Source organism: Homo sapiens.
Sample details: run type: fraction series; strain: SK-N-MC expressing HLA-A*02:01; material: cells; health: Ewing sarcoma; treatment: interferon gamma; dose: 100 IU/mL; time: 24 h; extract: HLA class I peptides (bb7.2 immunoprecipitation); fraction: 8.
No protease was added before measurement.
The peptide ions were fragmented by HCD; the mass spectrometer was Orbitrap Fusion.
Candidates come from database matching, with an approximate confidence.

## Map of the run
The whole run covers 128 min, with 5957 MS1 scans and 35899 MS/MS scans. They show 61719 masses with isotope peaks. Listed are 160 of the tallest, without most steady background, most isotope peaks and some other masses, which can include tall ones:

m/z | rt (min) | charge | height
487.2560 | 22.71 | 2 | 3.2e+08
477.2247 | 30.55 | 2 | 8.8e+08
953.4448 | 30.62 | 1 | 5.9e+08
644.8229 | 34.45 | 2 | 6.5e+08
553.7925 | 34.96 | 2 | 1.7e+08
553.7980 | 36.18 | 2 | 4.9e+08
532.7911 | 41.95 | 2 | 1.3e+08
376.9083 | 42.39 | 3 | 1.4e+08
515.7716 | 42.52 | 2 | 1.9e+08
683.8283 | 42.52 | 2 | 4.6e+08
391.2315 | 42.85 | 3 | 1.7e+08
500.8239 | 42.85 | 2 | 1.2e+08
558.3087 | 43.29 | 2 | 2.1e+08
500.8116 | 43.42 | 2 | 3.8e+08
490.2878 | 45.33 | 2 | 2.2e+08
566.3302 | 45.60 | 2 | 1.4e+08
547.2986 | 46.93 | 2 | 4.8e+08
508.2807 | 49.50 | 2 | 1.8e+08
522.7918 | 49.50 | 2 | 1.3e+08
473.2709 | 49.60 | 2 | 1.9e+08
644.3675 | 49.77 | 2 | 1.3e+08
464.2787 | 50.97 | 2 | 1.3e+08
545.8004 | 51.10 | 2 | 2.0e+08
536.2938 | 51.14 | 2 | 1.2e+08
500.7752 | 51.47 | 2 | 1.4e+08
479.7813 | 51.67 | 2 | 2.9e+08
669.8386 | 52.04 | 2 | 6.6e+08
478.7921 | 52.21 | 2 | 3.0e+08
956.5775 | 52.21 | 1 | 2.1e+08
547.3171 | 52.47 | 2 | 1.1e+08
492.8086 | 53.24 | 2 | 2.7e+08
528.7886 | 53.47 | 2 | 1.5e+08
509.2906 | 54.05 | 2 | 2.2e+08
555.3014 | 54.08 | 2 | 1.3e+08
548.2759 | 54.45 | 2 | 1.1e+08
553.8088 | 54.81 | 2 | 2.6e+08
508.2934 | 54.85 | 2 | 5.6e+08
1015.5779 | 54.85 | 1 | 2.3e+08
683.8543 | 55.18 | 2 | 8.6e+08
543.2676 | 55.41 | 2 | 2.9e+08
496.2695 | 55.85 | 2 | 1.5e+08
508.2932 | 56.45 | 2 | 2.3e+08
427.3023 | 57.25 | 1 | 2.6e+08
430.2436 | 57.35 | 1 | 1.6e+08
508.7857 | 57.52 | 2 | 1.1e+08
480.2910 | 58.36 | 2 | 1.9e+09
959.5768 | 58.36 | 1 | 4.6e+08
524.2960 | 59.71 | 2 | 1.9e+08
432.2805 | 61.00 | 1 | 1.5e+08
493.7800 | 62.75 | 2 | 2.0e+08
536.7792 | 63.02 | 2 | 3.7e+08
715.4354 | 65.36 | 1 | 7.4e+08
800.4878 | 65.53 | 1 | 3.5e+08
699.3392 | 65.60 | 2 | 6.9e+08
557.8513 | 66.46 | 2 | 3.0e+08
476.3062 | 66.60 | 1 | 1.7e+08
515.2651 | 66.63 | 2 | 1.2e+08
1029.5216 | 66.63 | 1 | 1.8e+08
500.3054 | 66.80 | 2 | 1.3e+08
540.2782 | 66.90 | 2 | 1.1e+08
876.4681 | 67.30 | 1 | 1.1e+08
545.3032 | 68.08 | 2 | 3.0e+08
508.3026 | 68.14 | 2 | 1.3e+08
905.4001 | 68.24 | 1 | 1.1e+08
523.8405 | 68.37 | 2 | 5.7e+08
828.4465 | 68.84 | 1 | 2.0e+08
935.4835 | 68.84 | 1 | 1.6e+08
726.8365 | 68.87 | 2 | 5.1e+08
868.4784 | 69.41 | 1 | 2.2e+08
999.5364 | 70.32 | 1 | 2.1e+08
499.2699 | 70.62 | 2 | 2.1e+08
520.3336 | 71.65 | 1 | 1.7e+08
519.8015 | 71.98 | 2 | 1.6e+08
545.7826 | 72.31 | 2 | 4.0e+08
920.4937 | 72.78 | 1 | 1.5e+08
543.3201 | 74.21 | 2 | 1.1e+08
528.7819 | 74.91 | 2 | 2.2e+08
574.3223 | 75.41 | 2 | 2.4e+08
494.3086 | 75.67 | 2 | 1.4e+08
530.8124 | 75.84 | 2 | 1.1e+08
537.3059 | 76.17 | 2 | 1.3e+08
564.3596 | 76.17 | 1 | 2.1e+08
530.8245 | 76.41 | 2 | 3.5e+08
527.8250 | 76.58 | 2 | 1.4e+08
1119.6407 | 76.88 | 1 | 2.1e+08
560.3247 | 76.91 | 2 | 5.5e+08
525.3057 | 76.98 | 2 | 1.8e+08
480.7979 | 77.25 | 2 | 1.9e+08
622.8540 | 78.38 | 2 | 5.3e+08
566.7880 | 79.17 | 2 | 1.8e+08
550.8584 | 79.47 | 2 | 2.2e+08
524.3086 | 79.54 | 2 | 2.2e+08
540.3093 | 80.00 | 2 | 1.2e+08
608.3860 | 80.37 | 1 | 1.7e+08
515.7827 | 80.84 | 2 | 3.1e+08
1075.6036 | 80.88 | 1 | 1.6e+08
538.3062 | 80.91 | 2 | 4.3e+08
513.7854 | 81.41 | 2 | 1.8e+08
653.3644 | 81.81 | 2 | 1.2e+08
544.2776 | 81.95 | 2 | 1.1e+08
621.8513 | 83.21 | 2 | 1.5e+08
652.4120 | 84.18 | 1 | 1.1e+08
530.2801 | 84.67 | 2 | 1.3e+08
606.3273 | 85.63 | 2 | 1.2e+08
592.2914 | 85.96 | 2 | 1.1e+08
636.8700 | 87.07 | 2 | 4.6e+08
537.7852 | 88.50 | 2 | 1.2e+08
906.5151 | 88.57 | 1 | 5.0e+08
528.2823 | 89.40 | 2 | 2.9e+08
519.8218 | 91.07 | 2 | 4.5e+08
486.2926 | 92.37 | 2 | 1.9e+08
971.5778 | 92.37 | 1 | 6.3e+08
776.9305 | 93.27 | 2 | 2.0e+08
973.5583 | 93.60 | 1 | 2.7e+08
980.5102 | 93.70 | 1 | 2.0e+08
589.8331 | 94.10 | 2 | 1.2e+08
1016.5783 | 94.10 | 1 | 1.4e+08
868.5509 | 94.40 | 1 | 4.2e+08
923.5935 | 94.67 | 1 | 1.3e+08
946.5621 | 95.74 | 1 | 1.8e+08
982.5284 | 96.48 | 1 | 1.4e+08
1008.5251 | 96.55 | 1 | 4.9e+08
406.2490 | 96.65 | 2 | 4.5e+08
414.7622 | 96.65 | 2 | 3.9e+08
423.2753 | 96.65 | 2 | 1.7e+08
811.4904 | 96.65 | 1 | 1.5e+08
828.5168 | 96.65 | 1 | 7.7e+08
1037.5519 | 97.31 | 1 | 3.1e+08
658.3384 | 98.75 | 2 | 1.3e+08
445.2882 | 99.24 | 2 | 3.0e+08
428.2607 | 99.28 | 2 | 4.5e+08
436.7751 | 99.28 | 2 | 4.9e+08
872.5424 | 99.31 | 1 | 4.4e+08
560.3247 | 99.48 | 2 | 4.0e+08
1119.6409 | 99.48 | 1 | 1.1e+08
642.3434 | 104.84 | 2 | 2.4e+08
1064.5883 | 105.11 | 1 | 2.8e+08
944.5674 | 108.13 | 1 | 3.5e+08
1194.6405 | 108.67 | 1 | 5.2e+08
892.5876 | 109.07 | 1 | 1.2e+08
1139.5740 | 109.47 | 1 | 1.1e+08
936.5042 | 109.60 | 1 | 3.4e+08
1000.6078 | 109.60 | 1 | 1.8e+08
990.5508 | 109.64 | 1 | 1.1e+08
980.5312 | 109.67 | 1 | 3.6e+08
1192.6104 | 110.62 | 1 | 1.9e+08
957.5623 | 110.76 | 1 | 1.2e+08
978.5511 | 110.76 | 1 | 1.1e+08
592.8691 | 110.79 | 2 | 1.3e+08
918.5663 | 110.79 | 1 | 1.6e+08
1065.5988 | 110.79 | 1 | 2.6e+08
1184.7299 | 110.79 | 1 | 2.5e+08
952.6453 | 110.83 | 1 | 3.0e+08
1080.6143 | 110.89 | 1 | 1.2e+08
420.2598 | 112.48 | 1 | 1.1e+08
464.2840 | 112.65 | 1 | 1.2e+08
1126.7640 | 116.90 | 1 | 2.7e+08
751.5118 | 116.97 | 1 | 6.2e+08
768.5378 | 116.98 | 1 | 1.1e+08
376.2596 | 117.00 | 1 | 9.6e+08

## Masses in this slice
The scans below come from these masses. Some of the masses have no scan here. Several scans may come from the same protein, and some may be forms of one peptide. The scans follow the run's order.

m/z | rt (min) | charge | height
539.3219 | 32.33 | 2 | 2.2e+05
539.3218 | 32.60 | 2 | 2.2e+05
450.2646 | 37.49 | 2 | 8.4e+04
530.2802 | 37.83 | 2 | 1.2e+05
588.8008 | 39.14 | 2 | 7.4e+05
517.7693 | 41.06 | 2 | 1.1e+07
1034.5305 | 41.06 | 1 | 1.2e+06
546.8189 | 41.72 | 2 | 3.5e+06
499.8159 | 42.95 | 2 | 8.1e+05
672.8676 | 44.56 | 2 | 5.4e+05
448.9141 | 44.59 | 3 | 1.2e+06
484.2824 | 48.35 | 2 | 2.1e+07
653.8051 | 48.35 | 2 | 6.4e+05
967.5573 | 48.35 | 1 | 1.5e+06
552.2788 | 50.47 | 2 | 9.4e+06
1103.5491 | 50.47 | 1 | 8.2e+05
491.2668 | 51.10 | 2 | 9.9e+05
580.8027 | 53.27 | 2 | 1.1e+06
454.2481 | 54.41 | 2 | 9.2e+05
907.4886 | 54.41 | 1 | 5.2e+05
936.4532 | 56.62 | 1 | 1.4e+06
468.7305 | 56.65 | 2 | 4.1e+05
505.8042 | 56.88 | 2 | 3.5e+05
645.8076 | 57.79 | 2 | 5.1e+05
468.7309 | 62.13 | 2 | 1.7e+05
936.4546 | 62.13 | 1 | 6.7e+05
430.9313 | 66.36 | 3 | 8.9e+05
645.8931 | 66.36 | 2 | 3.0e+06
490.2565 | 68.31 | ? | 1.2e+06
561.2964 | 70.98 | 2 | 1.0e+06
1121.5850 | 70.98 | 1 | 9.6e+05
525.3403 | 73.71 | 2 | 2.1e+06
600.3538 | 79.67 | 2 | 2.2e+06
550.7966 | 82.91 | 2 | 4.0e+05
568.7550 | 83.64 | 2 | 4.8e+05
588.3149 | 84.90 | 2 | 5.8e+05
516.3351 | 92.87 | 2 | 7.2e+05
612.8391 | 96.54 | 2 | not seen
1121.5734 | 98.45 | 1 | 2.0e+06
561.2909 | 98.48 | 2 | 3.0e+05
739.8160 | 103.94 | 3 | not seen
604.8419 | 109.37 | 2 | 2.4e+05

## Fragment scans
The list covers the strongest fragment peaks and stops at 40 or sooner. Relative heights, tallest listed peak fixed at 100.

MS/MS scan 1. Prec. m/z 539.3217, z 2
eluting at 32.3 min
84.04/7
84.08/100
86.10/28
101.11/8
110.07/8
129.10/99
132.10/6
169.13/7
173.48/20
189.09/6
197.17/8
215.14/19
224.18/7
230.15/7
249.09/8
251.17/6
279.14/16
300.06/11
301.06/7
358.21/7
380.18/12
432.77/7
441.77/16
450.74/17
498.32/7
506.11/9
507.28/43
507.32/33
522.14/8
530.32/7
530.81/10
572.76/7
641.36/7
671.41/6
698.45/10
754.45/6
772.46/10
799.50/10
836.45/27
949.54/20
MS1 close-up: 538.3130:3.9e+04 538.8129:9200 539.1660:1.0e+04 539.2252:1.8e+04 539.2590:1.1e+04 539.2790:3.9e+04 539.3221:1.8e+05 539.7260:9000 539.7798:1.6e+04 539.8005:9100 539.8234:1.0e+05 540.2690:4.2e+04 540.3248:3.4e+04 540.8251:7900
Fragment matches:
* 132.10 = y1
* 279.14 = y2
* 380.18 = y3
* 836.45 = y7
* 949.54 = y8
* 698.45 = b6
* 799.50 = b7
* 215.14 = y2-CH4SO
* 671.41 = y6-CH4SO
* 772.46 = y7-CH4SO
* 224.18 = b2-H2O
* 101.11 = a1
* 507.32 = prec-CH4SO^2
* 530.32 = prec-H2O^2
* 530.81 = prec-NH3^2
* 358.21 = internal-TKQ
* 84.04 = Q-NH3 immonium
* 84.08 = K-NH3 immonium
* 86.10 = L/I immonium
Peptide call: KLTKQVTM[Oxidation]L, probability 98%

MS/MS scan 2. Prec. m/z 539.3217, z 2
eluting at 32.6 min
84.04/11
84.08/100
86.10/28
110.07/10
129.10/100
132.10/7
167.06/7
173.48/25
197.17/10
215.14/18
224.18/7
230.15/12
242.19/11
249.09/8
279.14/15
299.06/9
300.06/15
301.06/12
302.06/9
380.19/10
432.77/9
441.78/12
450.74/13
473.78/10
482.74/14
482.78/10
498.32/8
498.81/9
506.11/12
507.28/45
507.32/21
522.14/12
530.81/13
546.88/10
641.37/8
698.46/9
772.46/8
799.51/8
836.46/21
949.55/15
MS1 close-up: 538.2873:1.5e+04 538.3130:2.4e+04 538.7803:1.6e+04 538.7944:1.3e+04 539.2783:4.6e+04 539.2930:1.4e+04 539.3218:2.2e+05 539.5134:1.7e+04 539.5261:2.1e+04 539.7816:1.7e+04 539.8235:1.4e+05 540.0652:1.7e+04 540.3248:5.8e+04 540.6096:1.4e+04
The same precursor as scan 1 and at about the same time. The peaks in common include scan 1's b6, b7, y1, y2, y3, y7 and y8.
Fragment matches:
* 132.10 = y1
* 279.14 = y2
* 380.19 = y3
* 836.46 = y7
* 949.55 = y8
* 242.19 = b2
* 698.46 = b6
* 799.51 = b7
* 473.78 = b8^2
* 215.14 = y2-CH4SO
* 772.46 = y7-CH4SO
* 224.18 = b2-H2O
* 507.32 = prec-CH4SO^2
* 530.81 = prec-NH3^2
* 84.04 = Q-NH3 immonium
* 84.08 = K-NH3 immonium
* 86.10 = L/I immonium
Peptide call: KLTKQVTM[Oxidation]L, probability 98%

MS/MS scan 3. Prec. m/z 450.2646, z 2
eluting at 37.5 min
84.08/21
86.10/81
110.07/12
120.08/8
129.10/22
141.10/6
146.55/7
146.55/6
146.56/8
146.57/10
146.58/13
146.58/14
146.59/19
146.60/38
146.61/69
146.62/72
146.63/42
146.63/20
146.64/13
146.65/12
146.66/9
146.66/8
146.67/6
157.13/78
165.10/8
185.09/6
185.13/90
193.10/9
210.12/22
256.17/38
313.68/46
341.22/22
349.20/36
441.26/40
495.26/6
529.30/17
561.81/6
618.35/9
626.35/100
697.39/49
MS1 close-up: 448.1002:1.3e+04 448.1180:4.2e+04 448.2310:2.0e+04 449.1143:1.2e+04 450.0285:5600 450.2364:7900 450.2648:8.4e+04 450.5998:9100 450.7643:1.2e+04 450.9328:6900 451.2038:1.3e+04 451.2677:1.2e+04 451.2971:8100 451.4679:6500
Fragment matches: none made
Peptide call: not identified

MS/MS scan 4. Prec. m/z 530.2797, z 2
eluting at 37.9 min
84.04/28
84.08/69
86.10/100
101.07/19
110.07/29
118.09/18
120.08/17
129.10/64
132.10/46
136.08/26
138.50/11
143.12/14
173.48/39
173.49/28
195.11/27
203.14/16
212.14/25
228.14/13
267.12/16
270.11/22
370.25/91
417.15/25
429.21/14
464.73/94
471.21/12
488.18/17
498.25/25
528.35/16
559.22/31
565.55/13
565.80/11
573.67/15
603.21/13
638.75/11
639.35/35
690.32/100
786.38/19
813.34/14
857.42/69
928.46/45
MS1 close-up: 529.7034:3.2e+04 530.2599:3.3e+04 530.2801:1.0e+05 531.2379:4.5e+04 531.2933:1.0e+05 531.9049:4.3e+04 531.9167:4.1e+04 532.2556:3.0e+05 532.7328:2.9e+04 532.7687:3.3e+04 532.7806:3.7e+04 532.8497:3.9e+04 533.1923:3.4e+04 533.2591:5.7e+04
Fragment matches:
* 132.10 = y1
* 203.14 = y2
* 690.32 = y7
* 370.25 = b3
* 639.35 = b6
* 786.38 = b7
* 857.42 = b8
* 429.21 = b8^2
* 928.46 = b9
* 464.73 = b9^2
* 270.11 = internal-PGD
* 417.15 = internal-PGDM[Oxidation]
* 488.18 = internal-PGDM[Oxidation]A
* 559.22 = internal-PGDM[Oxidation]AA
* 84.04 = Q-NH3 immonium
* 84.08 = K-NH3 immonium
* 86.10 = L/I immonium
* 101.07 = Q immonium
Peptide call: KLQPGDM[Oxidation]AAI, probability 95%

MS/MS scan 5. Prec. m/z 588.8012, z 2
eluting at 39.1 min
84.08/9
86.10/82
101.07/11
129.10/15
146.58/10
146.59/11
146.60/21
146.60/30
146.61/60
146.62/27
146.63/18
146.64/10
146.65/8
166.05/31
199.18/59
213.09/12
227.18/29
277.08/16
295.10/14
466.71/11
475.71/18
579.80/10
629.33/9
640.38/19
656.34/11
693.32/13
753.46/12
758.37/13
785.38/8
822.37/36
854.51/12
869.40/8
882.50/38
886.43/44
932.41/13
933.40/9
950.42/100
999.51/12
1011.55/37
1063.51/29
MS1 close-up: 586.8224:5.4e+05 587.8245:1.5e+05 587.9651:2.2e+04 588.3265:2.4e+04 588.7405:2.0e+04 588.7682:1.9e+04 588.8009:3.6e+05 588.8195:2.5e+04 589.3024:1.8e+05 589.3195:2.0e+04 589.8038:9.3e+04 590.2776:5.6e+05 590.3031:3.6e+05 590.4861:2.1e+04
Fragment matches:
* 166.05 = y1
* 295.10 = y2
* 693.32 = y5
* 822.37 = y6
* 950.42 = y7
* 475.71 = y7^2
* 1063.51 = y8
* 227.18 = b2
* 640.38 = b5
* 753.46 = b6
* 882.50 = b7
* 1011.55 = b8
* 277.08 = y2-H2O
* 629.33 = y5-CH4SO
* 758.37 = y6-CH4SO
* 886.43 = y7-CH4SO
* 932.41 = y7-H2O
* 933.40 = y7-NH3
* 466.71 = y7-H2O^2
* 999.51 = y8-CH4SO
* 199.18 = a2
* 854.51 = a7
* 579.80 = prec-H2O^2
* 86.10 = L/I immonium
* 101.07 = Q immonium
Peptide call: ILQERIEEM[Oxidation], probability 99%

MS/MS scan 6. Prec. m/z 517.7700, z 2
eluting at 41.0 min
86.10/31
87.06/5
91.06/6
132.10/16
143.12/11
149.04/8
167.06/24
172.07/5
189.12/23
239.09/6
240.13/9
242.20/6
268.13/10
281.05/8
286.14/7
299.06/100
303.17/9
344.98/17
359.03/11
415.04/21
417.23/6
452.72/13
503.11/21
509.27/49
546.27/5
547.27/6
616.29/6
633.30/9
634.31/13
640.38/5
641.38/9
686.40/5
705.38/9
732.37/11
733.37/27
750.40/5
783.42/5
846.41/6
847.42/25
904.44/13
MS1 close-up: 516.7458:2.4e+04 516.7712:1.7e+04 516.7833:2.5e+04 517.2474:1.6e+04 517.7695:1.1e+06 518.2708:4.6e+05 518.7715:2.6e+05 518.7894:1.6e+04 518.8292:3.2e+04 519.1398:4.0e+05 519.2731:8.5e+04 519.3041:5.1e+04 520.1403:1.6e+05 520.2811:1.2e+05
Fragment matches:
* 132.10 = y1
* 189.12 = y2
* 303.17 = y3
* 417.23 = b3
* 546.27 = b4
* 633.30 = b5
* 732.37 = b6
* 846.41 = b7
* 286.14 = y3-NH3
* 242.20 = a2
* 86.10 = L/I immonium
* 87.06 = N immonium
Peptide call: RIM[Oxidation]ESVNGL, probability 99%

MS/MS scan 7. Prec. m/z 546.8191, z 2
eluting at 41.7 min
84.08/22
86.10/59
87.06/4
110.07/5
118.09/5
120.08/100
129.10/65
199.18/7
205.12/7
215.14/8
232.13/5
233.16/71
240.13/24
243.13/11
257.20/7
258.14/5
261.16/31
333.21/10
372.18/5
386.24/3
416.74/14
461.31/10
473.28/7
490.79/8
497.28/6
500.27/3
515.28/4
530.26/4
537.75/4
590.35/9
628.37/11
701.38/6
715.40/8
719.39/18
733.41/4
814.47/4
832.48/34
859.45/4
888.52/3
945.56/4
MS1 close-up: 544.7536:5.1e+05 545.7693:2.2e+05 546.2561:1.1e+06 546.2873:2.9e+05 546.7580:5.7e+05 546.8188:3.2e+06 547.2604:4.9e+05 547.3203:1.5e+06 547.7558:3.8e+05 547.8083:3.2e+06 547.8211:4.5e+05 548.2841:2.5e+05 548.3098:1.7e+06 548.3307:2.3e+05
Fragment matches:
* 118.09 = y1
* 205.12 = y2
* 333.21 = y3
* 461.31 = y4
* 590.35 = y5
* 719.39 = y6
* 832.48 = y7
* 416.74 = y7^2
* 945.56 = y8
* 473.28 = y8^2
* 261.16 = b2
* 888.52 = b7
* 701.38 = y6-H2O
* 814.47 = y7-H2O
* 233.16 = a2
* 215.14 = internal-LE-CO
* 240.13 = internal-EK-H2O
* 243.13 = internal-LE
* 257.20 = internal-KK
* 258.14 = internal-EK
* 372.18 = internal-LEE
* 386.24 = internal-EKK
* 500.27 = internal-LEEK
* 515.28 = internal-EEKK
* 84.08 = K-NH3 immonium
* 86.10 = L/I immonium
* 120.08 = F immonium
Peptide call: FLLEEKKSV, probability 99%

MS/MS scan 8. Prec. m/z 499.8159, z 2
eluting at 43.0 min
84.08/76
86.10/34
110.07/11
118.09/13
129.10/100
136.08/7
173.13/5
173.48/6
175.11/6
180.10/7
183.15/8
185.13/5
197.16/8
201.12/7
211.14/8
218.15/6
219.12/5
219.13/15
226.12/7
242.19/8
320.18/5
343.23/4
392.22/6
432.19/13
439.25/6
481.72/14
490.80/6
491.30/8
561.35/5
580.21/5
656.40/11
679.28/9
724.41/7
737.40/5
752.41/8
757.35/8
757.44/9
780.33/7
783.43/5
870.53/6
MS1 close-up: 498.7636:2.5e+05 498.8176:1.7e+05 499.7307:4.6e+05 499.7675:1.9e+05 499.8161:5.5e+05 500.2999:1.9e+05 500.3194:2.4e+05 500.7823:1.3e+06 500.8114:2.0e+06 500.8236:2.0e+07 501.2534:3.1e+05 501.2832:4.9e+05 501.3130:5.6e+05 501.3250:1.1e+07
Fragment matches:
* 218.15 = y2
* 656.40 = y6
* 757.44 = y7
* 870.53 = y8
* 242.19 = b2
* 343.23 = b3
* 201.12 = y2-NH3
* 491.30 = prec-NH3^2
* 439.25 = internal-PLLD
* 84.08 = K-NH3 immonium
* 86.10 = L/I immonium
Peptide call: KLTPLLDKA, probability 90%

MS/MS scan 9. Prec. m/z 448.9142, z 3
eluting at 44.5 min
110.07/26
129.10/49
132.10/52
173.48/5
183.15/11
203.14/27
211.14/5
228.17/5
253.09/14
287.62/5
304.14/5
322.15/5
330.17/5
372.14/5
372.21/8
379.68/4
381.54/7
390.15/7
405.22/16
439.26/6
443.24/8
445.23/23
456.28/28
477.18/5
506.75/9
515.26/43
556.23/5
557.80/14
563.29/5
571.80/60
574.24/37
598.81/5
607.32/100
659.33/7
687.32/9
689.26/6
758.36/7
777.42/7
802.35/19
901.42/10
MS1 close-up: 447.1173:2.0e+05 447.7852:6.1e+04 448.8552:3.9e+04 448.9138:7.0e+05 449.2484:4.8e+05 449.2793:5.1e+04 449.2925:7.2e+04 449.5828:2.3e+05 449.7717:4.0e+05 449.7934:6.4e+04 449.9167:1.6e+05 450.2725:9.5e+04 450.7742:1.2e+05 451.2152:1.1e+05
Fragment matches:
* 132.10 = y1
* 203.14 = y2
* 445.23 = y8^2
* 228.17 = b2
* 456.28 = b4
* 777.42 = b7
* 515.26 = b9^2
* 571.80 = b10^2
* 607.32 = b11^2
* 211.14 = b2-NH3
* 439.26 = b4-NH3
* 506.75 = b9-NH3^2
* 563.29 = b10-NH3^2
* 598.81 = b11-NH3^2
* 443.24 = prec-NH3^3
* 253.09 = internal-HD
* 304.14 = internal-PSH-H2O
* 322.15 = internal-PSH
* 390.15 = internal-HHD
* 477.18 = internal-SHHD
* 574.24 = internal-PSHHD
* 687.32 = internal-PSHHDI
* 110.07 = H immonium
Peptide call: KVLDPSHHDIAL, probability 99%

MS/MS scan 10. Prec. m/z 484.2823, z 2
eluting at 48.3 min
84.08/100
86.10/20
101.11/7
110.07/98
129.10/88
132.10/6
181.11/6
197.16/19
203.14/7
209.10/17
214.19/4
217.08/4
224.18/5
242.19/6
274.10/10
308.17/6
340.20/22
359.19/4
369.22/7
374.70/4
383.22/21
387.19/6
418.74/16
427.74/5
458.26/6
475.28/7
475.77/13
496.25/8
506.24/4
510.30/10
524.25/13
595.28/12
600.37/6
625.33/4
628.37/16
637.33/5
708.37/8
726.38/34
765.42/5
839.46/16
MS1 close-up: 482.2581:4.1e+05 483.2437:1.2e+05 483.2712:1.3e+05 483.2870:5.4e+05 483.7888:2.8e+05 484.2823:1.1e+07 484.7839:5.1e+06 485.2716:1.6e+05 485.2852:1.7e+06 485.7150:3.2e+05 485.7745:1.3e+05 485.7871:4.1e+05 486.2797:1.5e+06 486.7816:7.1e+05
Fragment matches:
* 132.10 = y1
* 203.14 = y2
* 340.20 = y3
* 510.30 = y5
* 625.33 = y6
* 726.38 = y7
* 839.46 = y8
* 242.19 = b2
* 458.26 = b4
* 628.37 = b6
* 765.42 = b7
* 383.22 = b7^2
* 418.74 = b8^2
* 708.37 = y7-H2O
* 224.18 = b2-H2O
* 374.70 = b7-NH3^2
* 101.11 = a1
* 214.19 = a2
* 600.37 = a6
* 475.28 = prec-H2O^2
* 475.77 = prec-NH3^2
* 181.11 = internal-HA-CO
* 209.10 = internal-HA
* 217.08 = internal-TD
* 274.10 = internal-TDG
* 308.17 = internal-GLH
* 387.19 = internal-ITDG
* 84.08 = K-NH3 immonium
* 86.10 = L/I immonium
* 110.07 = H immonium
Peptide call: KITDGLHAL, probability 99%

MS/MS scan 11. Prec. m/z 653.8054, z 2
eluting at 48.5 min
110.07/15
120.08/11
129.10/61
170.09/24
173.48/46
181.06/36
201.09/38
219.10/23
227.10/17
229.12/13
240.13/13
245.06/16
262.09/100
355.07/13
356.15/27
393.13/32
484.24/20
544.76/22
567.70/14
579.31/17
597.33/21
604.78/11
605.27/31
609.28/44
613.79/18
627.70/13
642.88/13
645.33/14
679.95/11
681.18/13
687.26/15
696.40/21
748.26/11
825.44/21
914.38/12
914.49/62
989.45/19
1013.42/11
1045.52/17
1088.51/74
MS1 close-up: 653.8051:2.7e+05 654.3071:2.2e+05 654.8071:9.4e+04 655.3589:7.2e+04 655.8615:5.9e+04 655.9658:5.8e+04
Fragment matches:
* 219.10 = y2
* 914.49 = y8
* 1045.52 = y9
* 262.09 = b2
* 393.13 = b3
* 748.26 = b6
* 989.45 = b8
* 1088.51 = b9
* 544.76 = b9^2
* 609.28 = b10^2
* 201.09 = y2-H2O
* 245.06 = b2-NH3
* 227.10 = internal-PE
* 229.12 = internal-VE
* 356.15 = internal-PEE
* 484.24 = internal-PEEK
* 597.33 = internal-PEEKL
* 696.40 = internal-PEEKLV
Peptide call: NM[Oxidation]MPEEKLVEA, probability 99%

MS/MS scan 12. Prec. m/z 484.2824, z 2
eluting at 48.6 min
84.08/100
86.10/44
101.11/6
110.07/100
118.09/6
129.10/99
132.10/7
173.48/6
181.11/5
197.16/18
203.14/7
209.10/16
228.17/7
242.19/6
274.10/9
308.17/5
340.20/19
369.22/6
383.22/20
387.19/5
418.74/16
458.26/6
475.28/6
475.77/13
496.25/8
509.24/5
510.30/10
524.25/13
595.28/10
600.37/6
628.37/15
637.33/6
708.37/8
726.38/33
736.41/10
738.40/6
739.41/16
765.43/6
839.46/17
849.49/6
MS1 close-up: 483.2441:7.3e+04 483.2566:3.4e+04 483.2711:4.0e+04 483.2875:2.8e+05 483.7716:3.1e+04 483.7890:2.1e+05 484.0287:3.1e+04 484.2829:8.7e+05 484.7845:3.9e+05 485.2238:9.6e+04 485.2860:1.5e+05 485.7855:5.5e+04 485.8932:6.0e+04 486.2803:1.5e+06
The same precursor as scan 10 and at about the same time. Recurring here: that scan's b7^2, b8^2, y1, y2, y3, y5, y7 and y8.
Fragment matches:
* 132.10 = y1
* 203.14 = y2
* 340.20 = y3
* 510.30 = y5
* 726.38 = y7
* 839.46 = y8
* 242.19 = b2
* 458.26 = b4
* 628.37 = b6
* 765.43 = b7
* 383.22 = b7^2
* 418.74 = b8^2
* 708.37 = y7-H2O
* 101.11 = a1
* 600.37 = a6
* 475.28 = prec-H2O^2
* 475.77 = prec-NH3^2
* 181.11 = internal-HA-CO
* 209.10 = internal-HA
* 274.10 = internal-TDG
* 308.17 = internal-GLH
* 387.19 = internal-ITDG
* 84.08 = K-NH3 immonium
* 86.10 = L/I immonium
* 110.07 = H immonium
Peptide call: KITDGLHAL, probability 99%

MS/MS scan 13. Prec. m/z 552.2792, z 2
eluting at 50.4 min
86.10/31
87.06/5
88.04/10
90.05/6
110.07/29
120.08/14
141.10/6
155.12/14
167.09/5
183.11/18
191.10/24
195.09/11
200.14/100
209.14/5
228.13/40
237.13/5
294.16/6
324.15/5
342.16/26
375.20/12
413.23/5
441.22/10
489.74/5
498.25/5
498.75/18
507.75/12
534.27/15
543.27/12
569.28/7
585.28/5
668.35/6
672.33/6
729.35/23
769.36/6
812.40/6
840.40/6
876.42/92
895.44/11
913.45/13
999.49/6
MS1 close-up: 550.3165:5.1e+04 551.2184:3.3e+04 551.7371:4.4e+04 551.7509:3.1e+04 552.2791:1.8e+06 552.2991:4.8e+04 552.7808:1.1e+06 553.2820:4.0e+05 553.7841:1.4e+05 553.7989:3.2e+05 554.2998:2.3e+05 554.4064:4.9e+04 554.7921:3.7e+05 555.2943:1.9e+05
Fragment matches:
* 90.05 = y1
* 191.10 = y2
* 672.33 = y7
* 729.35 = y8
* 876.42 = y9
* 228.13 = b2
* 375.20 = b3
* 569.28 = b5
* 668.35 = b6
* 812.40 = b8
* 913.45 = b9
* 507.75 = b10^2
* 895.44 = b9-H2O
* 498.75 = b10-H2O^2
* 87.06 = a1
* 200.14 = a2
* 543.27 = prec-H2O^2
* 167.09 = internal-GH-CO
* 195.09 = internal-GH
* 209.14 = internal-HV-CO
* 237.13 = internal-HV
* 294.16 = internal-GHV
* 342.16 = internal-FGH
* 441.22 = internal-FGHV
* 86.10 = L/I immonium
* 110.07 = H immonium
* 120.08 = F immonium
Peptide call: NLFGHVGSTTA, probability 99%

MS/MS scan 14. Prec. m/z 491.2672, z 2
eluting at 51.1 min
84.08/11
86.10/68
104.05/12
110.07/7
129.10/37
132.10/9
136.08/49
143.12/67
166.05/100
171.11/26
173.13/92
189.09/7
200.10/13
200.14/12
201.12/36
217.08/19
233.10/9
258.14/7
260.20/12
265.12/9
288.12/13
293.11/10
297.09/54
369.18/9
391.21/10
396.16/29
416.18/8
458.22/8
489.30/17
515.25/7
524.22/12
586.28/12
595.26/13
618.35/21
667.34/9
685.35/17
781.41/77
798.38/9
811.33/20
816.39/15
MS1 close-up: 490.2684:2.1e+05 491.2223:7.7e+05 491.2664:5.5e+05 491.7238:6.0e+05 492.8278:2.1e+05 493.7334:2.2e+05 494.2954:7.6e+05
Fragment matches:
* 132.10 = y1
* 260.20 = y2
* 489.30 = y5
* 618.35 = y6
* 781.41 = y7
* 391.21 = y7^2
* 201.12 = b2
* 173.13 = a2
* 189.09 = internal-ES-CO
* 200.14 = internal-AK
* 217.08 = internal-ES
* 265.12 = internal-YE-CO
* 288.12 = internal-ESA
* 293.11 = internal-YE
* 84.08 = K-NH3 immonium
* 86.10 = L/I immonium
* 136.08 = Y immonium
Peptide call: SLYESAAKL, probability 99%
Probable co-eluting peptide: GLSEAQVMM[Oxidation]/2 at m/z 491.22, with y1 166.05, b2 171.11, b3 258.14, y2 297.09, y3 396.16, b5 458.22, y4 524.22, b6 586.28, y5 595.26, b7 685.35, y7 811.33, b8 816.39

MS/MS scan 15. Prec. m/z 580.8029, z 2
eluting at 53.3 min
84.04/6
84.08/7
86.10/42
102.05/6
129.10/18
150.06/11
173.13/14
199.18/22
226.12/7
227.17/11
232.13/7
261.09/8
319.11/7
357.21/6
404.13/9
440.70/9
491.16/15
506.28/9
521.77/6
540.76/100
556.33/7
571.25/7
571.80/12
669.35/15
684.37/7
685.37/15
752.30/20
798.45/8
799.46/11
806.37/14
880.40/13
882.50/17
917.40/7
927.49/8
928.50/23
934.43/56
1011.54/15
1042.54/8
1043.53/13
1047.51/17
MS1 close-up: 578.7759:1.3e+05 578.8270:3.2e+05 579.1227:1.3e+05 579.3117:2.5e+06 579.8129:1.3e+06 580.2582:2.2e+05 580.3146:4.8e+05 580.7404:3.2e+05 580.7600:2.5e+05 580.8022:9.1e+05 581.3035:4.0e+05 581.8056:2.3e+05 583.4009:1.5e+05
Compared with scan 5, the neutral mass is about 16.00 Da lighter. Shared peaks include scan 5's b2, b7 and b8. Moved by the same mass: scan 5's y1 to 150.06, y6 to 806.37, y7 to 934.43, y8 to 1047.51.
Fragment matches:
* 150.06 = y1
* 806.37 = y6
* 934.43 = y7
* 1047.51 = y8
* 227.17 = b2
* 882.50 = b7
* 1011.54 = b8
* 506.28 = b8^2
* 261.09 = y2-H2O
* 917.40 = y7-NH3
* 199.18 = a2
* 571.80 = prec-H2O^2
* 84.04 = E-H2O immonium
* 86.10 = L/I immonium
* 102.05 = E immonium
Peptide call: ILQERIEEM, probability 99%

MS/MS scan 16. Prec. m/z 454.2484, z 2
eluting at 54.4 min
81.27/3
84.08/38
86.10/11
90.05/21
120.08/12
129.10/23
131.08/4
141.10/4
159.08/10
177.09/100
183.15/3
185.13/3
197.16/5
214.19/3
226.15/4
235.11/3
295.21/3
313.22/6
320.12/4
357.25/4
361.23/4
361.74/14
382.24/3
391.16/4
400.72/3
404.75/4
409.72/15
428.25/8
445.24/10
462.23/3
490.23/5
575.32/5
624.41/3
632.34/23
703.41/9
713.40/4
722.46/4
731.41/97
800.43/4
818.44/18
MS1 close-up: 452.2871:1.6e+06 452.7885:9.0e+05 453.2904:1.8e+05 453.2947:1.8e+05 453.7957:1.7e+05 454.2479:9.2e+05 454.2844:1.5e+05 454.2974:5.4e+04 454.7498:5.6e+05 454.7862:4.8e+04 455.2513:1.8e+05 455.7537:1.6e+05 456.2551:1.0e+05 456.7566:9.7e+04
Fragment matches:
* 90.05 = y1
* 177.09 = y2
* 313.22 = b3
* 428.25 = b4
* 575.32 = b5
* 632.34 = b6
* 731.41 = b7
* 818.44 = b8
* 409.72 = b8^2
* 159.08 = y2-H2O
* 462.23 = y5-H2O
* 295.21 = b3-H2O
* 713.40 = b7-H2O
* 800.43 = b8-H2O
* 400.72 = b8-H2O^2
* 214.19 = a2
* 703.41 = a7
* 445.24 = prec-H2O^2
* 185.13 = internal-LA
* 320.12 = internal-DFG
* 391.16 = internal-ADFG
* 84.08 = K-NH3 immonium
* 86.10 = L/I immonium
* 120.08 = F immonium
Peptide call: KLADFGVSA, probability 99%

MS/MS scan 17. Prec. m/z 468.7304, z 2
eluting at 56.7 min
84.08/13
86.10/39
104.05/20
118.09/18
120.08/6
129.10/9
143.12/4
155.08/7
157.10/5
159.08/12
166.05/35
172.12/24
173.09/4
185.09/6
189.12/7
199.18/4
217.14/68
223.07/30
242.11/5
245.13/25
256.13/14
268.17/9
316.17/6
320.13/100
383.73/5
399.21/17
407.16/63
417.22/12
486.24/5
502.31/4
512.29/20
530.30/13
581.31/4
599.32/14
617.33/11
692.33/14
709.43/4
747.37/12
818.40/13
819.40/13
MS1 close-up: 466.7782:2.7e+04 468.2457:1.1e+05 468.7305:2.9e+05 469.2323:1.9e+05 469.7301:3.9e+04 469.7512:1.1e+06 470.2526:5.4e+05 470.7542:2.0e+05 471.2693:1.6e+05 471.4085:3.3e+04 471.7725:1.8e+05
Fragment matches:
* 166.05 = y1
* 223.07 = y2
* 320.13 = y3
* 407.16 = y4
* 692.33 = y7
* 245.13 = b2
* 316.17 = b3
* 417.22 = b4
* 530.30 = b5
* 617.33 = b6
* 159.08 = y2-CH4SO
* 256.13 = y3-CH4SO
* 399.21 = b4-H2O
* 512.29 = b5-H2O
* 599.32 = b6-H2O
* 217.14 = a2
* 502.31 = a5
* 155.08 = internal-PG
* 157.10 = internal-SP-CO
* 173.09 = internal-AT
* 185.09 = internal-SP
* 242.11 = internal-SPG
* 86.10 = L/I immonium
* 104.05 = M immonium
Peptide call: MIATISPGM[Oxidation], probability 99%

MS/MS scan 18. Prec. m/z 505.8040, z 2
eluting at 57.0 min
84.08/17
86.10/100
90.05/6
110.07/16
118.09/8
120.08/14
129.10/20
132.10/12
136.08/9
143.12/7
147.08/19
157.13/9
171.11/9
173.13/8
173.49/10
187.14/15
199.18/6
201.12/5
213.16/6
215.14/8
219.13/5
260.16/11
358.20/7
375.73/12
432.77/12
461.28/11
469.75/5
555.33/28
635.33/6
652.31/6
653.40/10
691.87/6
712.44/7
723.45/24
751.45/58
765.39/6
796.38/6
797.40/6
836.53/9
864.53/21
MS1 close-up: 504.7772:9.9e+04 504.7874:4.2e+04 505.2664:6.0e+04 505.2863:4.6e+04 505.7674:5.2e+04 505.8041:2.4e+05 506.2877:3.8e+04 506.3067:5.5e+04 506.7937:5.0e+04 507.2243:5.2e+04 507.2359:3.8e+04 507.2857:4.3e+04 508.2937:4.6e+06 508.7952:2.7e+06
Fragment matches:
* 90.05 = y1
* 147.08 = y2
* 260.16 = y3
* 555.33 = b5
* 751.45 = b7
* 864.53 = b8
* 432.77 = b8^2
* 461.28 = b9^2
* 723.45 = a7
* 836.53 = a8
* 143.12 = internal-LG-CO
* 171.11 = internal-LG
* 213.16 = internal-LV
* 86.10 = L/I immonium
Peptide call: RLVGEPVLGA, probability 90%

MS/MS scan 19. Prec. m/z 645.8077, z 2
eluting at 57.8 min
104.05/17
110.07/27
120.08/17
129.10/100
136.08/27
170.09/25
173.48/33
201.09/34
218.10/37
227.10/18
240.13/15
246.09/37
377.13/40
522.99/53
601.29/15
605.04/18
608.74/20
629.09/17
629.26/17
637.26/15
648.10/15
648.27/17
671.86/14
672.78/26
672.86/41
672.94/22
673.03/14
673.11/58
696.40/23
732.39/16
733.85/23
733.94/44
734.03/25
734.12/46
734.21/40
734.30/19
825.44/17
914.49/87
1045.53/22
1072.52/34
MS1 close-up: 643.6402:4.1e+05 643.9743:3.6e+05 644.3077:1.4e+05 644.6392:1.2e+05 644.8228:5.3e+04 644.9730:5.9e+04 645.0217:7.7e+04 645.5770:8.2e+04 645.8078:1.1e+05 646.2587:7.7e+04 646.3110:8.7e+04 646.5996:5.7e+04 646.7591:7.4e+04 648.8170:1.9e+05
Against scan 11, the neutral mass is about 16.00 Da lighter. Recurring here: that scan's y8 and y9. Moved by the same mass, divided by the ion's charge: scan 11's b2 to 246.09, b3 to 377.13, b9 to 1072.52, b10^2 to 601.29.
Fragment matches:
* 914.49 = y8
* 1045.53 = y9
* 246.09 = b2
* 377.13 = b3
* 1072.52 = b9
* 601.29 = b10^2
* 201.09 = y2-H2O
* 218.10 = a2
* 696.40 = internal-PEEKLV
* 104.05 = M immonium
Peptide call: NMMPEEKLVEA, probability 90%

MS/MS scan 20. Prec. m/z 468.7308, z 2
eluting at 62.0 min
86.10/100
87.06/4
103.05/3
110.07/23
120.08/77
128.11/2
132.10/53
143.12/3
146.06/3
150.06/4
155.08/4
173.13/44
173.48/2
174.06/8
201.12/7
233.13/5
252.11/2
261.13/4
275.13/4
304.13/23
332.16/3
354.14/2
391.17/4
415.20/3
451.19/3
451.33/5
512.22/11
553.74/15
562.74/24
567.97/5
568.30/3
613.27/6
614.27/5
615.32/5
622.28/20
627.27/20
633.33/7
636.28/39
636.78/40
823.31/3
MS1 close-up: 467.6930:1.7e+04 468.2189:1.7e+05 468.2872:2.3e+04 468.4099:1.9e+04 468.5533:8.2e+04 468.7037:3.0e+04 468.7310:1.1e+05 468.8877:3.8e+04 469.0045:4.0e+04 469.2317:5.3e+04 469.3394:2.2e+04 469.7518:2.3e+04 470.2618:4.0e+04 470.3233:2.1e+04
Fragment matches:
* 150.06 = y1
* 304.13 = y3
* 391.17 = y4
* 261.13 = b2
* 332.16 = b3
* 633.33 = b6
* 415.20 = b4-H2O
* 615.32 = b6-H2O
* 233.13 = a2
* 86.10 = L/I immonium
Peptide call: M[Oxidation]IATISPGM, probability 99%

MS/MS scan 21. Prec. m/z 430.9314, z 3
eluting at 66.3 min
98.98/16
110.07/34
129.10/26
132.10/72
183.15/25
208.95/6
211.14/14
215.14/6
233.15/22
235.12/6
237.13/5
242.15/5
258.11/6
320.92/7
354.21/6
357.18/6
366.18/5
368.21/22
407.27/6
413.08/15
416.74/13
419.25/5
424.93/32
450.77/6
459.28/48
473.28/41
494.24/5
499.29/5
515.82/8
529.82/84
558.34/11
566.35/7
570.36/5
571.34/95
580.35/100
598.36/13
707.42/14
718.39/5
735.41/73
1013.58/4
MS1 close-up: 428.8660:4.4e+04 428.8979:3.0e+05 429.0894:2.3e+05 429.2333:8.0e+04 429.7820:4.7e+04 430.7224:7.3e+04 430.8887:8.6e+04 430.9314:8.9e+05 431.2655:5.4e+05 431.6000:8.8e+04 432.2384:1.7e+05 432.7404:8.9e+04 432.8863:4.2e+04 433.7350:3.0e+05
Fragment matches:
* 132.10 = y1
* 233.15 = y2
* 499.29 = b4
* 598.36 = b5
* 735.41 = b6
* 368.21 = b6^2
* 416.74 = b7^2
* 473.28 = b8^2
* 529.82 = b9^2
* 580.35 = b10^2
* 215.14 = y2-H2O
* 718.39 = b6-NH3
* 571.34 = b10-H2O^2
* 570.36 = a5
* 707.42 = a6
* 424.93 = prec-H2O^3
* 183.15 = internal-PL-CO
* 211.14 = internal-PL
* 235.12 = internal-HP
* 237.13 = internal-VH
* 242.15 = internal-LQ
* 258.11 = internal-QE
* 357.18 = internal-QEV
* 366.18 = internal-EVH
* 494.24 = internal-QEVH
* 110.07 = H immonium
Peptide call: KLQEVHPLLTL, probability 99%

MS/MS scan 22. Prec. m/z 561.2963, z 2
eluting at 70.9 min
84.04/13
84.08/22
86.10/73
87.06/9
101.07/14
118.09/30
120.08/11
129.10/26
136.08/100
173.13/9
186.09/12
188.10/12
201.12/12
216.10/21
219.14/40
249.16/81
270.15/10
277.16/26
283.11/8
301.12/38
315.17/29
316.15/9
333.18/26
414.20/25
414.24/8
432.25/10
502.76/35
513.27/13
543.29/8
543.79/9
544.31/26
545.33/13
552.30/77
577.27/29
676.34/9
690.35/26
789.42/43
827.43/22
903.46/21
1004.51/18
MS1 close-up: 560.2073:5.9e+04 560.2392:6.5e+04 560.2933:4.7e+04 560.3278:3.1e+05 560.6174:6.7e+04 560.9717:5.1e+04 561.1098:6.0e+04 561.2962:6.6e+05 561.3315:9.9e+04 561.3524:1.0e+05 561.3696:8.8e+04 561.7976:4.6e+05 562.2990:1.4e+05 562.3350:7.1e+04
Fragment matches:
* 118.09 = y1
* 219.14 = y2
* 333.18 = y3
* 432.25 = y4
* 545.33 = y5
* 277.16 = b2
* 577.27 = b5
* 690.35 = b6
* 789.42 = b7
* 903.46 = b8
* 1004.51 = b9
* 201.12 = y2-H2O
* 315.17 = y3-H2O
* 316.15 = y3-NH3
* 414.24 = y4-H2O
* 827.43 = y8-H2O
* 249.16 = a2
* 552.30 = prec-H2O^2
* 186.09 = internal-GQ
* 188.10 = internal-NT-CO
* 216.10 = internal-NT
* 301.12 = internal-DGQ
* 414.20 = internal-IDGQ
* 84.04 = Q-NH3 immonium
* 86.10 = L/I immonium
* 87.06 = N immonium
* 101.07 = Q immonium
* 136.08 = Y immonium
Peptide call: YIDGQLVNTV, probability 99%

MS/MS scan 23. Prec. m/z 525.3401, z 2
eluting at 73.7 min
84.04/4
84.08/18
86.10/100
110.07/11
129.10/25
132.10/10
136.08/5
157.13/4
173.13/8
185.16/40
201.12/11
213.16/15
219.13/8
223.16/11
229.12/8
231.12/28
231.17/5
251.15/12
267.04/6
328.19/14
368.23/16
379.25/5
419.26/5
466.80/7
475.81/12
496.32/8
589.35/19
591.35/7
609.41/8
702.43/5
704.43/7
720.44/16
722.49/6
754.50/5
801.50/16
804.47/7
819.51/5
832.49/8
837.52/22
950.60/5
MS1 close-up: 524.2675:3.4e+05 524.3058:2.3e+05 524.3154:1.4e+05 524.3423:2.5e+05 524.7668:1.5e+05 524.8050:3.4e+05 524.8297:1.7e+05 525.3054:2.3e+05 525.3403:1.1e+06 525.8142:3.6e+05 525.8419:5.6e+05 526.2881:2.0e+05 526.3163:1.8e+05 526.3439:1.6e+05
Fragment matches:
* 231.17 = y2
* 368.23 = y3
* 496.32 = y4
* 609.41 = y5
* 722.49 = y6
* 837.52 = y7
* 419.26 = y7^2
* 950.60 = y8
* 475.81 = y8^2
* 213.16 = b2
* 328.19 = b3
* 819.51 = b7
* 466.80 = b8^2
* 801.50 = b7-H2O
* 185.16 = a2
* 201.12 = internal-LD-CO
* 223.16 = internal-HI-CO
* 229.12 = internal-LD
* 251.15 = internal-HI
* 379.25 = internal-IKH
* 84.08 = K-NH3 immonium
* 86.10 = L/I immonium
* 110.07 = H immonium
Peptide call: VLDIIKHIV, probability 99%

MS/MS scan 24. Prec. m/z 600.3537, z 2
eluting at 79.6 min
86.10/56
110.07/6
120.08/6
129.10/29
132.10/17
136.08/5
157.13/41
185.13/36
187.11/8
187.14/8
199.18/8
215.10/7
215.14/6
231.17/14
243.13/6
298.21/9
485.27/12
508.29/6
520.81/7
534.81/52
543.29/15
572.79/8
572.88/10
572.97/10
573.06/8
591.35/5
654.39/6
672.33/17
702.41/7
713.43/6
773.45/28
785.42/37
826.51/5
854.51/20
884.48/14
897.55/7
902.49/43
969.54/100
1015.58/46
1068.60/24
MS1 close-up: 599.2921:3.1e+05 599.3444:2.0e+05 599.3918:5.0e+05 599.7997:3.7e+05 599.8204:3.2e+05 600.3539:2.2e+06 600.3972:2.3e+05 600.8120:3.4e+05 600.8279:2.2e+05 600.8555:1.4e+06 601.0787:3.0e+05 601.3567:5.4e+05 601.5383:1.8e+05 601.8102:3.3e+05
Fragment matches:
* 132.10 = y1
* 231.17 = y2
* 702.41 = y6
* 773.45 = y7
* 902.49 = y8
* 1015.58 = y9
* 508.29 = y9^2
* 185.13 = b2
* 298.21 = b3
* 654.39 = b6
* 854.51 = b8
* 969.54 = b9
* 485.27 = b9^2
* 1068.60 = b10
* 534.81 = b10^2
* 884.48 = y8-H2O
* 157.13 = a2
* 826.51 = a8
* 591.35 = prec-H2O^2
* 187.11 = internal-DV-CO
* 215.10 = internal-DV
* 215.14 = internal-LE-CO
* 243.13 = internal-LE
* 86.10 = L/I immonium
Peptide call: ALLEARSLDVL, probability 99%

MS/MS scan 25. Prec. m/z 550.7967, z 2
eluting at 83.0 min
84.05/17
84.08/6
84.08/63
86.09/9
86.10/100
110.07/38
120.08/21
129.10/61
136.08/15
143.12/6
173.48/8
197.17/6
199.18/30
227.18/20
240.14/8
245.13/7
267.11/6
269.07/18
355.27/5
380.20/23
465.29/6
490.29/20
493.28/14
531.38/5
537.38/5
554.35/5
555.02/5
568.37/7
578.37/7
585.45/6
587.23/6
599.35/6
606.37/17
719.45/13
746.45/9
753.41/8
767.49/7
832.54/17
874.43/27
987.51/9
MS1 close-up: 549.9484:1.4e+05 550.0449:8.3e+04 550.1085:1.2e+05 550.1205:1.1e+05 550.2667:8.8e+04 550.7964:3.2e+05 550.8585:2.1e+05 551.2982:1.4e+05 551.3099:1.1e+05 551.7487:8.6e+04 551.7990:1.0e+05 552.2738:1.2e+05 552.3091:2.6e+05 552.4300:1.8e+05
Fragment matches:
* 269.07 = y2
* 874.43 = y7
* 987.51 = y8
* 227.18 = b2
* 606.37 = b5
* 719.45 = b6
* 832.54 = b7
* 490.29 = b8^2
* 199.18 = a2
* 267.11 = internal-EH
* 380.20 = internal-LEH
* 493.28 = internal-LLEH
* 84.05 = E-H2O immonium
* 86.10 = L/I immonium
* 110.07 = H immonium
Peptide call: ILLEHIIM[Oxidation]C, probability 99%

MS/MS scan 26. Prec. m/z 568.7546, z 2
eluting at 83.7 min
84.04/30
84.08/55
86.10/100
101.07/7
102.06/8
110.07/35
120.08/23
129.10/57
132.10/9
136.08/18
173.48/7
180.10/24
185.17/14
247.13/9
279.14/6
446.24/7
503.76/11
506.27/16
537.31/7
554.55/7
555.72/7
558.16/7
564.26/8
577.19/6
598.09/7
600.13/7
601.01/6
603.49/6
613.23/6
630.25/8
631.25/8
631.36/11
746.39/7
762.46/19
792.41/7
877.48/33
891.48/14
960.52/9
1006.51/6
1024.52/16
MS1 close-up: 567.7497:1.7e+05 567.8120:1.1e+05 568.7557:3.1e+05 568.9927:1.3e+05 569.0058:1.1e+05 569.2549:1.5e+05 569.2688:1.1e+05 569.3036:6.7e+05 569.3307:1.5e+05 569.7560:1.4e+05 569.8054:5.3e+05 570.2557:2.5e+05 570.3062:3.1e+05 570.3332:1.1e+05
Fragment matches: none made
Peptide call: no peptide assigned

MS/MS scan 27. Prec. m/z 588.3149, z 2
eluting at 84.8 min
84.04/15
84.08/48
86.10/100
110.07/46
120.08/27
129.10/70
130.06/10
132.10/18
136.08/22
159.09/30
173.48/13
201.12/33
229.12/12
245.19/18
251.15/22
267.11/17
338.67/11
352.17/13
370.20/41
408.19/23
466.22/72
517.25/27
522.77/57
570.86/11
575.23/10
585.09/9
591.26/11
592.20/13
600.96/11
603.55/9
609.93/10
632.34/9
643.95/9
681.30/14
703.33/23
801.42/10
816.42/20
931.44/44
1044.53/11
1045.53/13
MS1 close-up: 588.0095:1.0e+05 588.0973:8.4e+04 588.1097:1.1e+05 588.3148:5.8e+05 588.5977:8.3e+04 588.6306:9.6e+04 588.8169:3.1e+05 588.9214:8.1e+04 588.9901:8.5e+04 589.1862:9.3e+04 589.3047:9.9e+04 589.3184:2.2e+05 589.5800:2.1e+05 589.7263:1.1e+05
Fragment matches:
* 132.10 = y1
* 245.19 = y2
* 251.15 = b2
* 517.25 = b4
* 703.33 = b5
* 352.17 = b5^2
* 816.42 = b6
* 931.44 = b7
* 466.22 = b7^2
* 1044.53 = b8
* 522.77 = b8^2
* 370.20 = b3-H2O
* 201.12 = internal-ID-CO
* 229.12 = internal-ID
* 267.11 = internal-HE
* 84.04 = E-H2O immonium
* 86.10 = L/I immonium
* 110.07 = H immonium
* 159.09 = W immonium
* 1045.53 = b8+i
Peptide call: HLHEWIDLI, probability 99%

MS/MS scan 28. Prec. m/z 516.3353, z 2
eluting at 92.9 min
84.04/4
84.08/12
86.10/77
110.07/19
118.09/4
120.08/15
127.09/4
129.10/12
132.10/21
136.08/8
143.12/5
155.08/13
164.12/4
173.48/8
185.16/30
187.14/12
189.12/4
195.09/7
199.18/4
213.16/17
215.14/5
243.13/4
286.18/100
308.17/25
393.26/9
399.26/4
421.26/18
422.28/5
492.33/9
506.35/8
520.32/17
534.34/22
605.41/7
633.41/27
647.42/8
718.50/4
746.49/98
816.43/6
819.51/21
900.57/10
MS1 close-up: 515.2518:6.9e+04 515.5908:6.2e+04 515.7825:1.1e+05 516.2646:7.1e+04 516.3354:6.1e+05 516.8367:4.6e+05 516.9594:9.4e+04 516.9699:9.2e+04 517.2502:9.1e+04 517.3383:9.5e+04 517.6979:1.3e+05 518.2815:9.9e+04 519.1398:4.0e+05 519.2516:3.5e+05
Fragment matches:
* 132.10 = y1
* 189.12 = y2
* 286.18 = y3
* 399.26 = y4
* 819.51 = y8
* 213.16 = b2
* 520.32 = b5
* 633.41 = b6
* 746.49 = b7
* 422.28 = b8^2
* 900.57 = b9
* 185.16 = a2
* 492.33 = a5
* 605.41 = a6
* 718.50 = a7
* 127.09 = internal-PG-CO
* 155.08 = internal-PG
* 195.09 = internal-GH
* 308.17 = internal-LGH
* 421.26 = internal-LLGH
* 86.10 = L/I immonium
* 110.07 = H immonium
Peptide call: VLLGHILPGL, probability 98%

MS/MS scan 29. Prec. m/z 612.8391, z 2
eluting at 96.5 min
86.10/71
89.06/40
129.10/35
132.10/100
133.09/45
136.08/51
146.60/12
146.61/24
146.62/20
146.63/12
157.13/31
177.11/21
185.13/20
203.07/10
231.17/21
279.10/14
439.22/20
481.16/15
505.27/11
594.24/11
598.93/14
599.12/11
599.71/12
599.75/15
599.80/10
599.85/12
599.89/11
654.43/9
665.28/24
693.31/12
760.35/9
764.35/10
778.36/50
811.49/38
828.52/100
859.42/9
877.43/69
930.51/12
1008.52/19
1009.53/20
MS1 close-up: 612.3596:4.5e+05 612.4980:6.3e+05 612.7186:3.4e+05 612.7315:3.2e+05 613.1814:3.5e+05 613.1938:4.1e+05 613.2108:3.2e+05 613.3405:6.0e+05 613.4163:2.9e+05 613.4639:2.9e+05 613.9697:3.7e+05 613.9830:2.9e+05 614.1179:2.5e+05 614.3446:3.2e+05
Fragment matches:
* 132.10 = y1
* 654.43 = b5
* 930.51 = b7
* 86.10 = L/I immonium
* 136.08 = Y immonium
Peptide call: KLWIIM[Oxidation]EYL, probability 90%

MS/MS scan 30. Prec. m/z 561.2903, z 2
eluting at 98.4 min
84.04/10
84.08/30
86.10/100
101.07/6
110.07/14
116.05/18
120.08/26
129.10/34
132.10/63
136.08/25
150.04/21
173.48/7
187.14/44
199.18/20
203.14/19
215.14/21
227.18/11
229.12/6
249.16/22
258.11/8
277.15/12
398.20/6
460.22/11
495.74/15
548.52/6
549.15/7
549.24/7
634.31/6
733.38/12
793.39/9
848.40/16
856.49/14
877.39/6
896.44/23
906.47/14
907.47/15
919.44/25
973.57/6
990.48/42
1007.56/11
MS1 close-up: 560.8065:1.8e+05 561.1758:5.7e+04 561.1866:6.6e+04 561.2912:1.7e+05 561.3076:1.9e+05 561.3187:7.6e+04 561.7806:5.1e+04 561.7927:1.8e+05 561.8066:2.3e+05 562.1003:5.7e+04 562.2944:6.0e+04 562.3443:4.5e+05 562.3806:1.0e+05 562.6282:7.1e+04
Fragment matches:
* 132.10 = y1
* 203.14 = y2
* 277.15 = b2
* 634.31 = b5
* 733.38 = b6
* 848.40 = b7
* 919.44 = b8
* 990.48 = b9
* 249.16 = a2
* 199.18 = internal-IL-CO
* 227.18 = internal-IL
* 229.12 = internal-LD
* 258.11 = internal-DAA
* 84.04 = E-H2O immonium
* 86.10 = L/I immonium
* 136.08 = Y immonium
Peptide call: YILDEVDAAL, probability 99%

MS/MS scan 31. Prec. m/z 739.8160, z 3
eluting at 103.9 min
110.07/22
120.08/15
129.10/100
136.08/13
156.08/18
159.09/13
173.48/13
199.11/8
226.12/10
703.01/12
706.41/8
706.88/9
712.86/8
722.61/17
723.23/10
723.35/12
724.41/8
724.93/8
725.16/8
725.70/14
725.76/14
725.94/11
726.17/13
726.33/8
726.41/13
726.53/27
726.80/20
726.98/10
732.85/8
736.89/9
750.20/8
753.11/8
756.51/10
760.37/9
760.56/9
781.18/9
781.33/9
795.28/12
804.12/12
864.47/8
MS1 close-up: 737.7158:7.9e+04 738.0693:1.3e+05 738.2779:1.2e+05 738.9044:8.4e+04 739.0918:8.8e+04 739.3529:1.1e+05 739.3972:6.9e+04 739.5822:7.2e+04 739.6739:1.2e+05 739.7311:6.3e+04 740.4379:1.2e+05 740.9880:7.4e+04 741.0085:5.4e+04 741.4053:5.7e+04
Fragment matches: none made
Peptide call: unknown

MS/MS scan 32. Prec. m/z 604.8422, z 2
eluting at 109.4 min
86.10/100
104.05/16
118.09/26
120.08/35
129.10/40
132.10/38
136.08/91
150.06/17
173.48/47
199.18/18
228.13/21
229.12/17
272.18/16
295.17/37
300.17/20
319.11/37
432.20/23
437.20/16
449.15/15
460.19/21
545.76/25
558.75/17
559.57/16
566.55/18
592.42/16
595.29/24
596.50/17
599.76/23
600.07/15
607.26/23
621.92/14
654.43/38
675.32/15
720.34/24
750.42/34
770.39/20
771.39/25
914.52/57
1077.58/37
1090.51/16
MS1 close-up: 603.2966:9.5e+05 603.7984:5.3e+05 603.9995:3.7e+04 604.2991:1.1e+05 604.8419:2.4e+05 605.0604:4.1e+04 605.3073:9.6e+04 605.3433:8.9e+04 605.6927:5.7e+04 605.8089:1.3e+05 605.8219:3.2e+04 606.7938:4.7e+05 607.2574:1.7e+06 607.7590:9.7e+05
Relative to scan 29, the neutral mass is about 15.99 Da lighter. Shared peaks include scan 29's b5 and y1. Shifted by that mass: that scan's b7 to 914.52.
Fragment matches:
* 132.10 = y1
* 295.17 = y2
* 654.43 = b5
* 914.52 = b7
* 1077.58 = b8
* 86.10 = L/I immonium
* 104.05 = M immonium
* 136.08 = Y immonium
Peptide call: KLWIIMEYL, probability 90%

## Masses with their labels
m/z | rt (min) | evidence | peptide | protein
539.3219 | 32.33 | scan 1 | KLTKQVTM[Oxidation]L | SMARCAD1
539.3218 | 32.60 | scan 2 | KLTKQVTM[Oxidation]L | SMARCAD1
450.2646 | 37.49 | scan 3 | not assigned | -
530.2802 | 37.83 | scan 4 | KLQPGDM[Oxidation]AAI | SKIC2
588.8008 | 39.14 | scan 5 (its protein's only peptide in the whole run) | ILQERIEEM[Oxidation] | MPHOSPH9 (rests on one peptide)
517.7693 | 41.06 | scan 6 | RIM[Oxidation]ESVNGL | SKIC2
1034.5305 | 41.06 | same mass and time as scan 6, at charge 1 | RIM[Oxidation]ESVNGL | SKIC2
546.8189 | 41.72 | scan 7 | FLLEEKKSV | IBTK
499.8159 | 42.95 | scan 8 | KLTPLLDKA | MED24
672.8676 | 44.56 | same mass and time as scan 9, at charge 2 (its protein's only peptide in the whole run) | KVLDPSHHDIAL | TYK2 (rests on one peptide)
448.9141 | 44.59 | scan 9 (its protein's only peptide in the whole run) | KVLDPSHHDIAL | TYK2 (rests on one peptide)
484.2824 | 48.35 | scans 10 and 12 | KITDGLHAL | SMC2
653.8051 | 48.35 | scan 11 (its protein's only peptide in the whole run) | NM[Oxidation]MPEEKLVEA | NUDT16L1 (rests on one peptide)
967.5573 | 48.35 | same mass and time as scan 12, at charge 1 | KITDGLHAL | SMC2
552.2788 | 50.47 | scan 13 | NLFGHVGSTTA | KDM1A
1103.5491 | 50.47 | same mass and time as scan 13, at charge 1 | NLFGHVGSTTA | KDM1A
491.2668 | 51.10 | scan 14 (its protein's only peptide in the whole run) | SLYESAAKL | CEP152 (rests on one peptide)
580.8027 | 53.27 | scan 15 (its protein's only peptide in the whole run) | ILQERIEEM | MPHOSPH9 (rests on one peptide)
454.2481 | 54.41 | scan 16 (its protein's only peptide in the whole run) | KLADFGVSA | MAP4K3 (or a close relative) (rests on one peptide)
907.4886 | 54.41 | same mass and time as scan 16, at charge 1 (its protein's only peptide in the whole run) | KLADFGVSA | MAP4K3 (or a close relative) (rests on one peptide)
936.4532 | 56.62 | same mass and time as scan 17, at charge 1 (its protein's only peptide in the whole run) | MIATISPGM[Oxidation] | KIF2A (or a close relative) (rests on one peptide)
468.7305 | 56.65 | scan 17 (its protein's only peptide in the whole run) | MIATISPGM[Oxidation] | KIF2A (or a close relative) (rests on one peptide)
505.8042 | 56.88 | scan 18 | RLVGEPVLGA | SKIC2
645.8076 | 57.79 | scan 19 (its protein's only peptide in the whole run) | NMMPEEKLVEA | NUDT16L1 (rests on one peptide)
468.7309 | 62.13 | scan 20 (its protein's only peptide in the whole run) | M[Oxidation]IATISPGM | KIF2A (or a close relative) (rests on one peptide)
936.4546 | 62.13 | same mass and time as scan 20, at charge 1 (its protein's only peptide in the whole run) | M[Oxidation]IATISPGM | KIF2A (or a close relative) (rests on one peptide)
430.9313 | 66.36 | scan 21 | KLQEVHPLLTL | MAU2
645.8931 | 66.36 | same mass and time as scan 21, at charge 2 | KLQEVHPLLTL | MAU2
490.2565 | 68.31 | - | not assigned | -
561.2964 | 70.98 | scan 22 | YIDGQLVNTV | WDFY3
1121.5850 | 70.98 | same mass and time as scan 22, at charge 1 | YIDGQLVNTV | WDFY3
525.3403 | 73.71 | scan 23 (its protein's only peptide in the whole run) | VLDIIKHIV | OXSR1 (rests on one peptide)
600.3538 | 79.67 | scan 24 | ALLEARSLDVL | IBTK
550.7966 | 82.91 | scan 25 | ILLEHIIM[Oxidation]C | MAU2
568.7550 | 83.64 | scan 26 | not assigned | -
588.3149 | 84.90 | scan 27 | HLHEWIDLI | WDFY3 (or a close relative)
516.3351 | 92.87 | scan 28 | VLLGHILPGL | MED24
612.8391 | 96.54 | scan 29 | KLWIIM[Oxidation]EYL | STK25 (or a close relative)
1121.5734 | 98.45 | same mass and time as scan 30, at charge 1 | YILDEVDAAL | SMC2
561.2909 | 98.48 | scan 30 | YILDEVDAAL | SMC2
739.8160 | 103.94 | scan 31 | not assigned | -
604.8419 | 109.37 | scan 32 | KLWIIMEYL | STK25 (or a close relative)

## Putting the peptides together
- Scans 4, 6 and 18: 3 peptides of Superkiller complex protein 2 (SKIC2, Q15477). These scans cover residues 828-836, 919-928 and 1215-1224 of its 1246 residues.
- Scans 7 and 24: 2 peptides of Inhibitor of Bruton tyrosine kinase (IBTK, Q9P2D0). These scans cover residues 905-915 and 1207-1215 of its 1353 residues.
- Scans 8 and 28: 2 peptides of Mediator of RNA polymerase II transcription subunit 24 (MED24, O75448). These scans cover residues 343-351 and 782-791 of its 989 residues.
- Scans 10, 12 and 30: 2 peptides of Structural maintenance of chromosomes protein 2 (SMC2, O95347). These scans cover residues 354-362 and 1110-1119 of its 1197 residues.
- Scans 21 and 25: 2 peptides of MAU2 chromatid cohesion factor homolog (MAU2, Q9Y6X3). These scans cover residues 200-210 and 338-346 of its 613 residues.
- Scans 22 and 27: 2 peptides of WD repeat and FYVE domain-containing protein 3 (WDFY3, Q8IZQ1). These scans cover residues 1213-1222 and 2906-2914 of its 3526 residues. 1 of the peptides could also come from a close relative.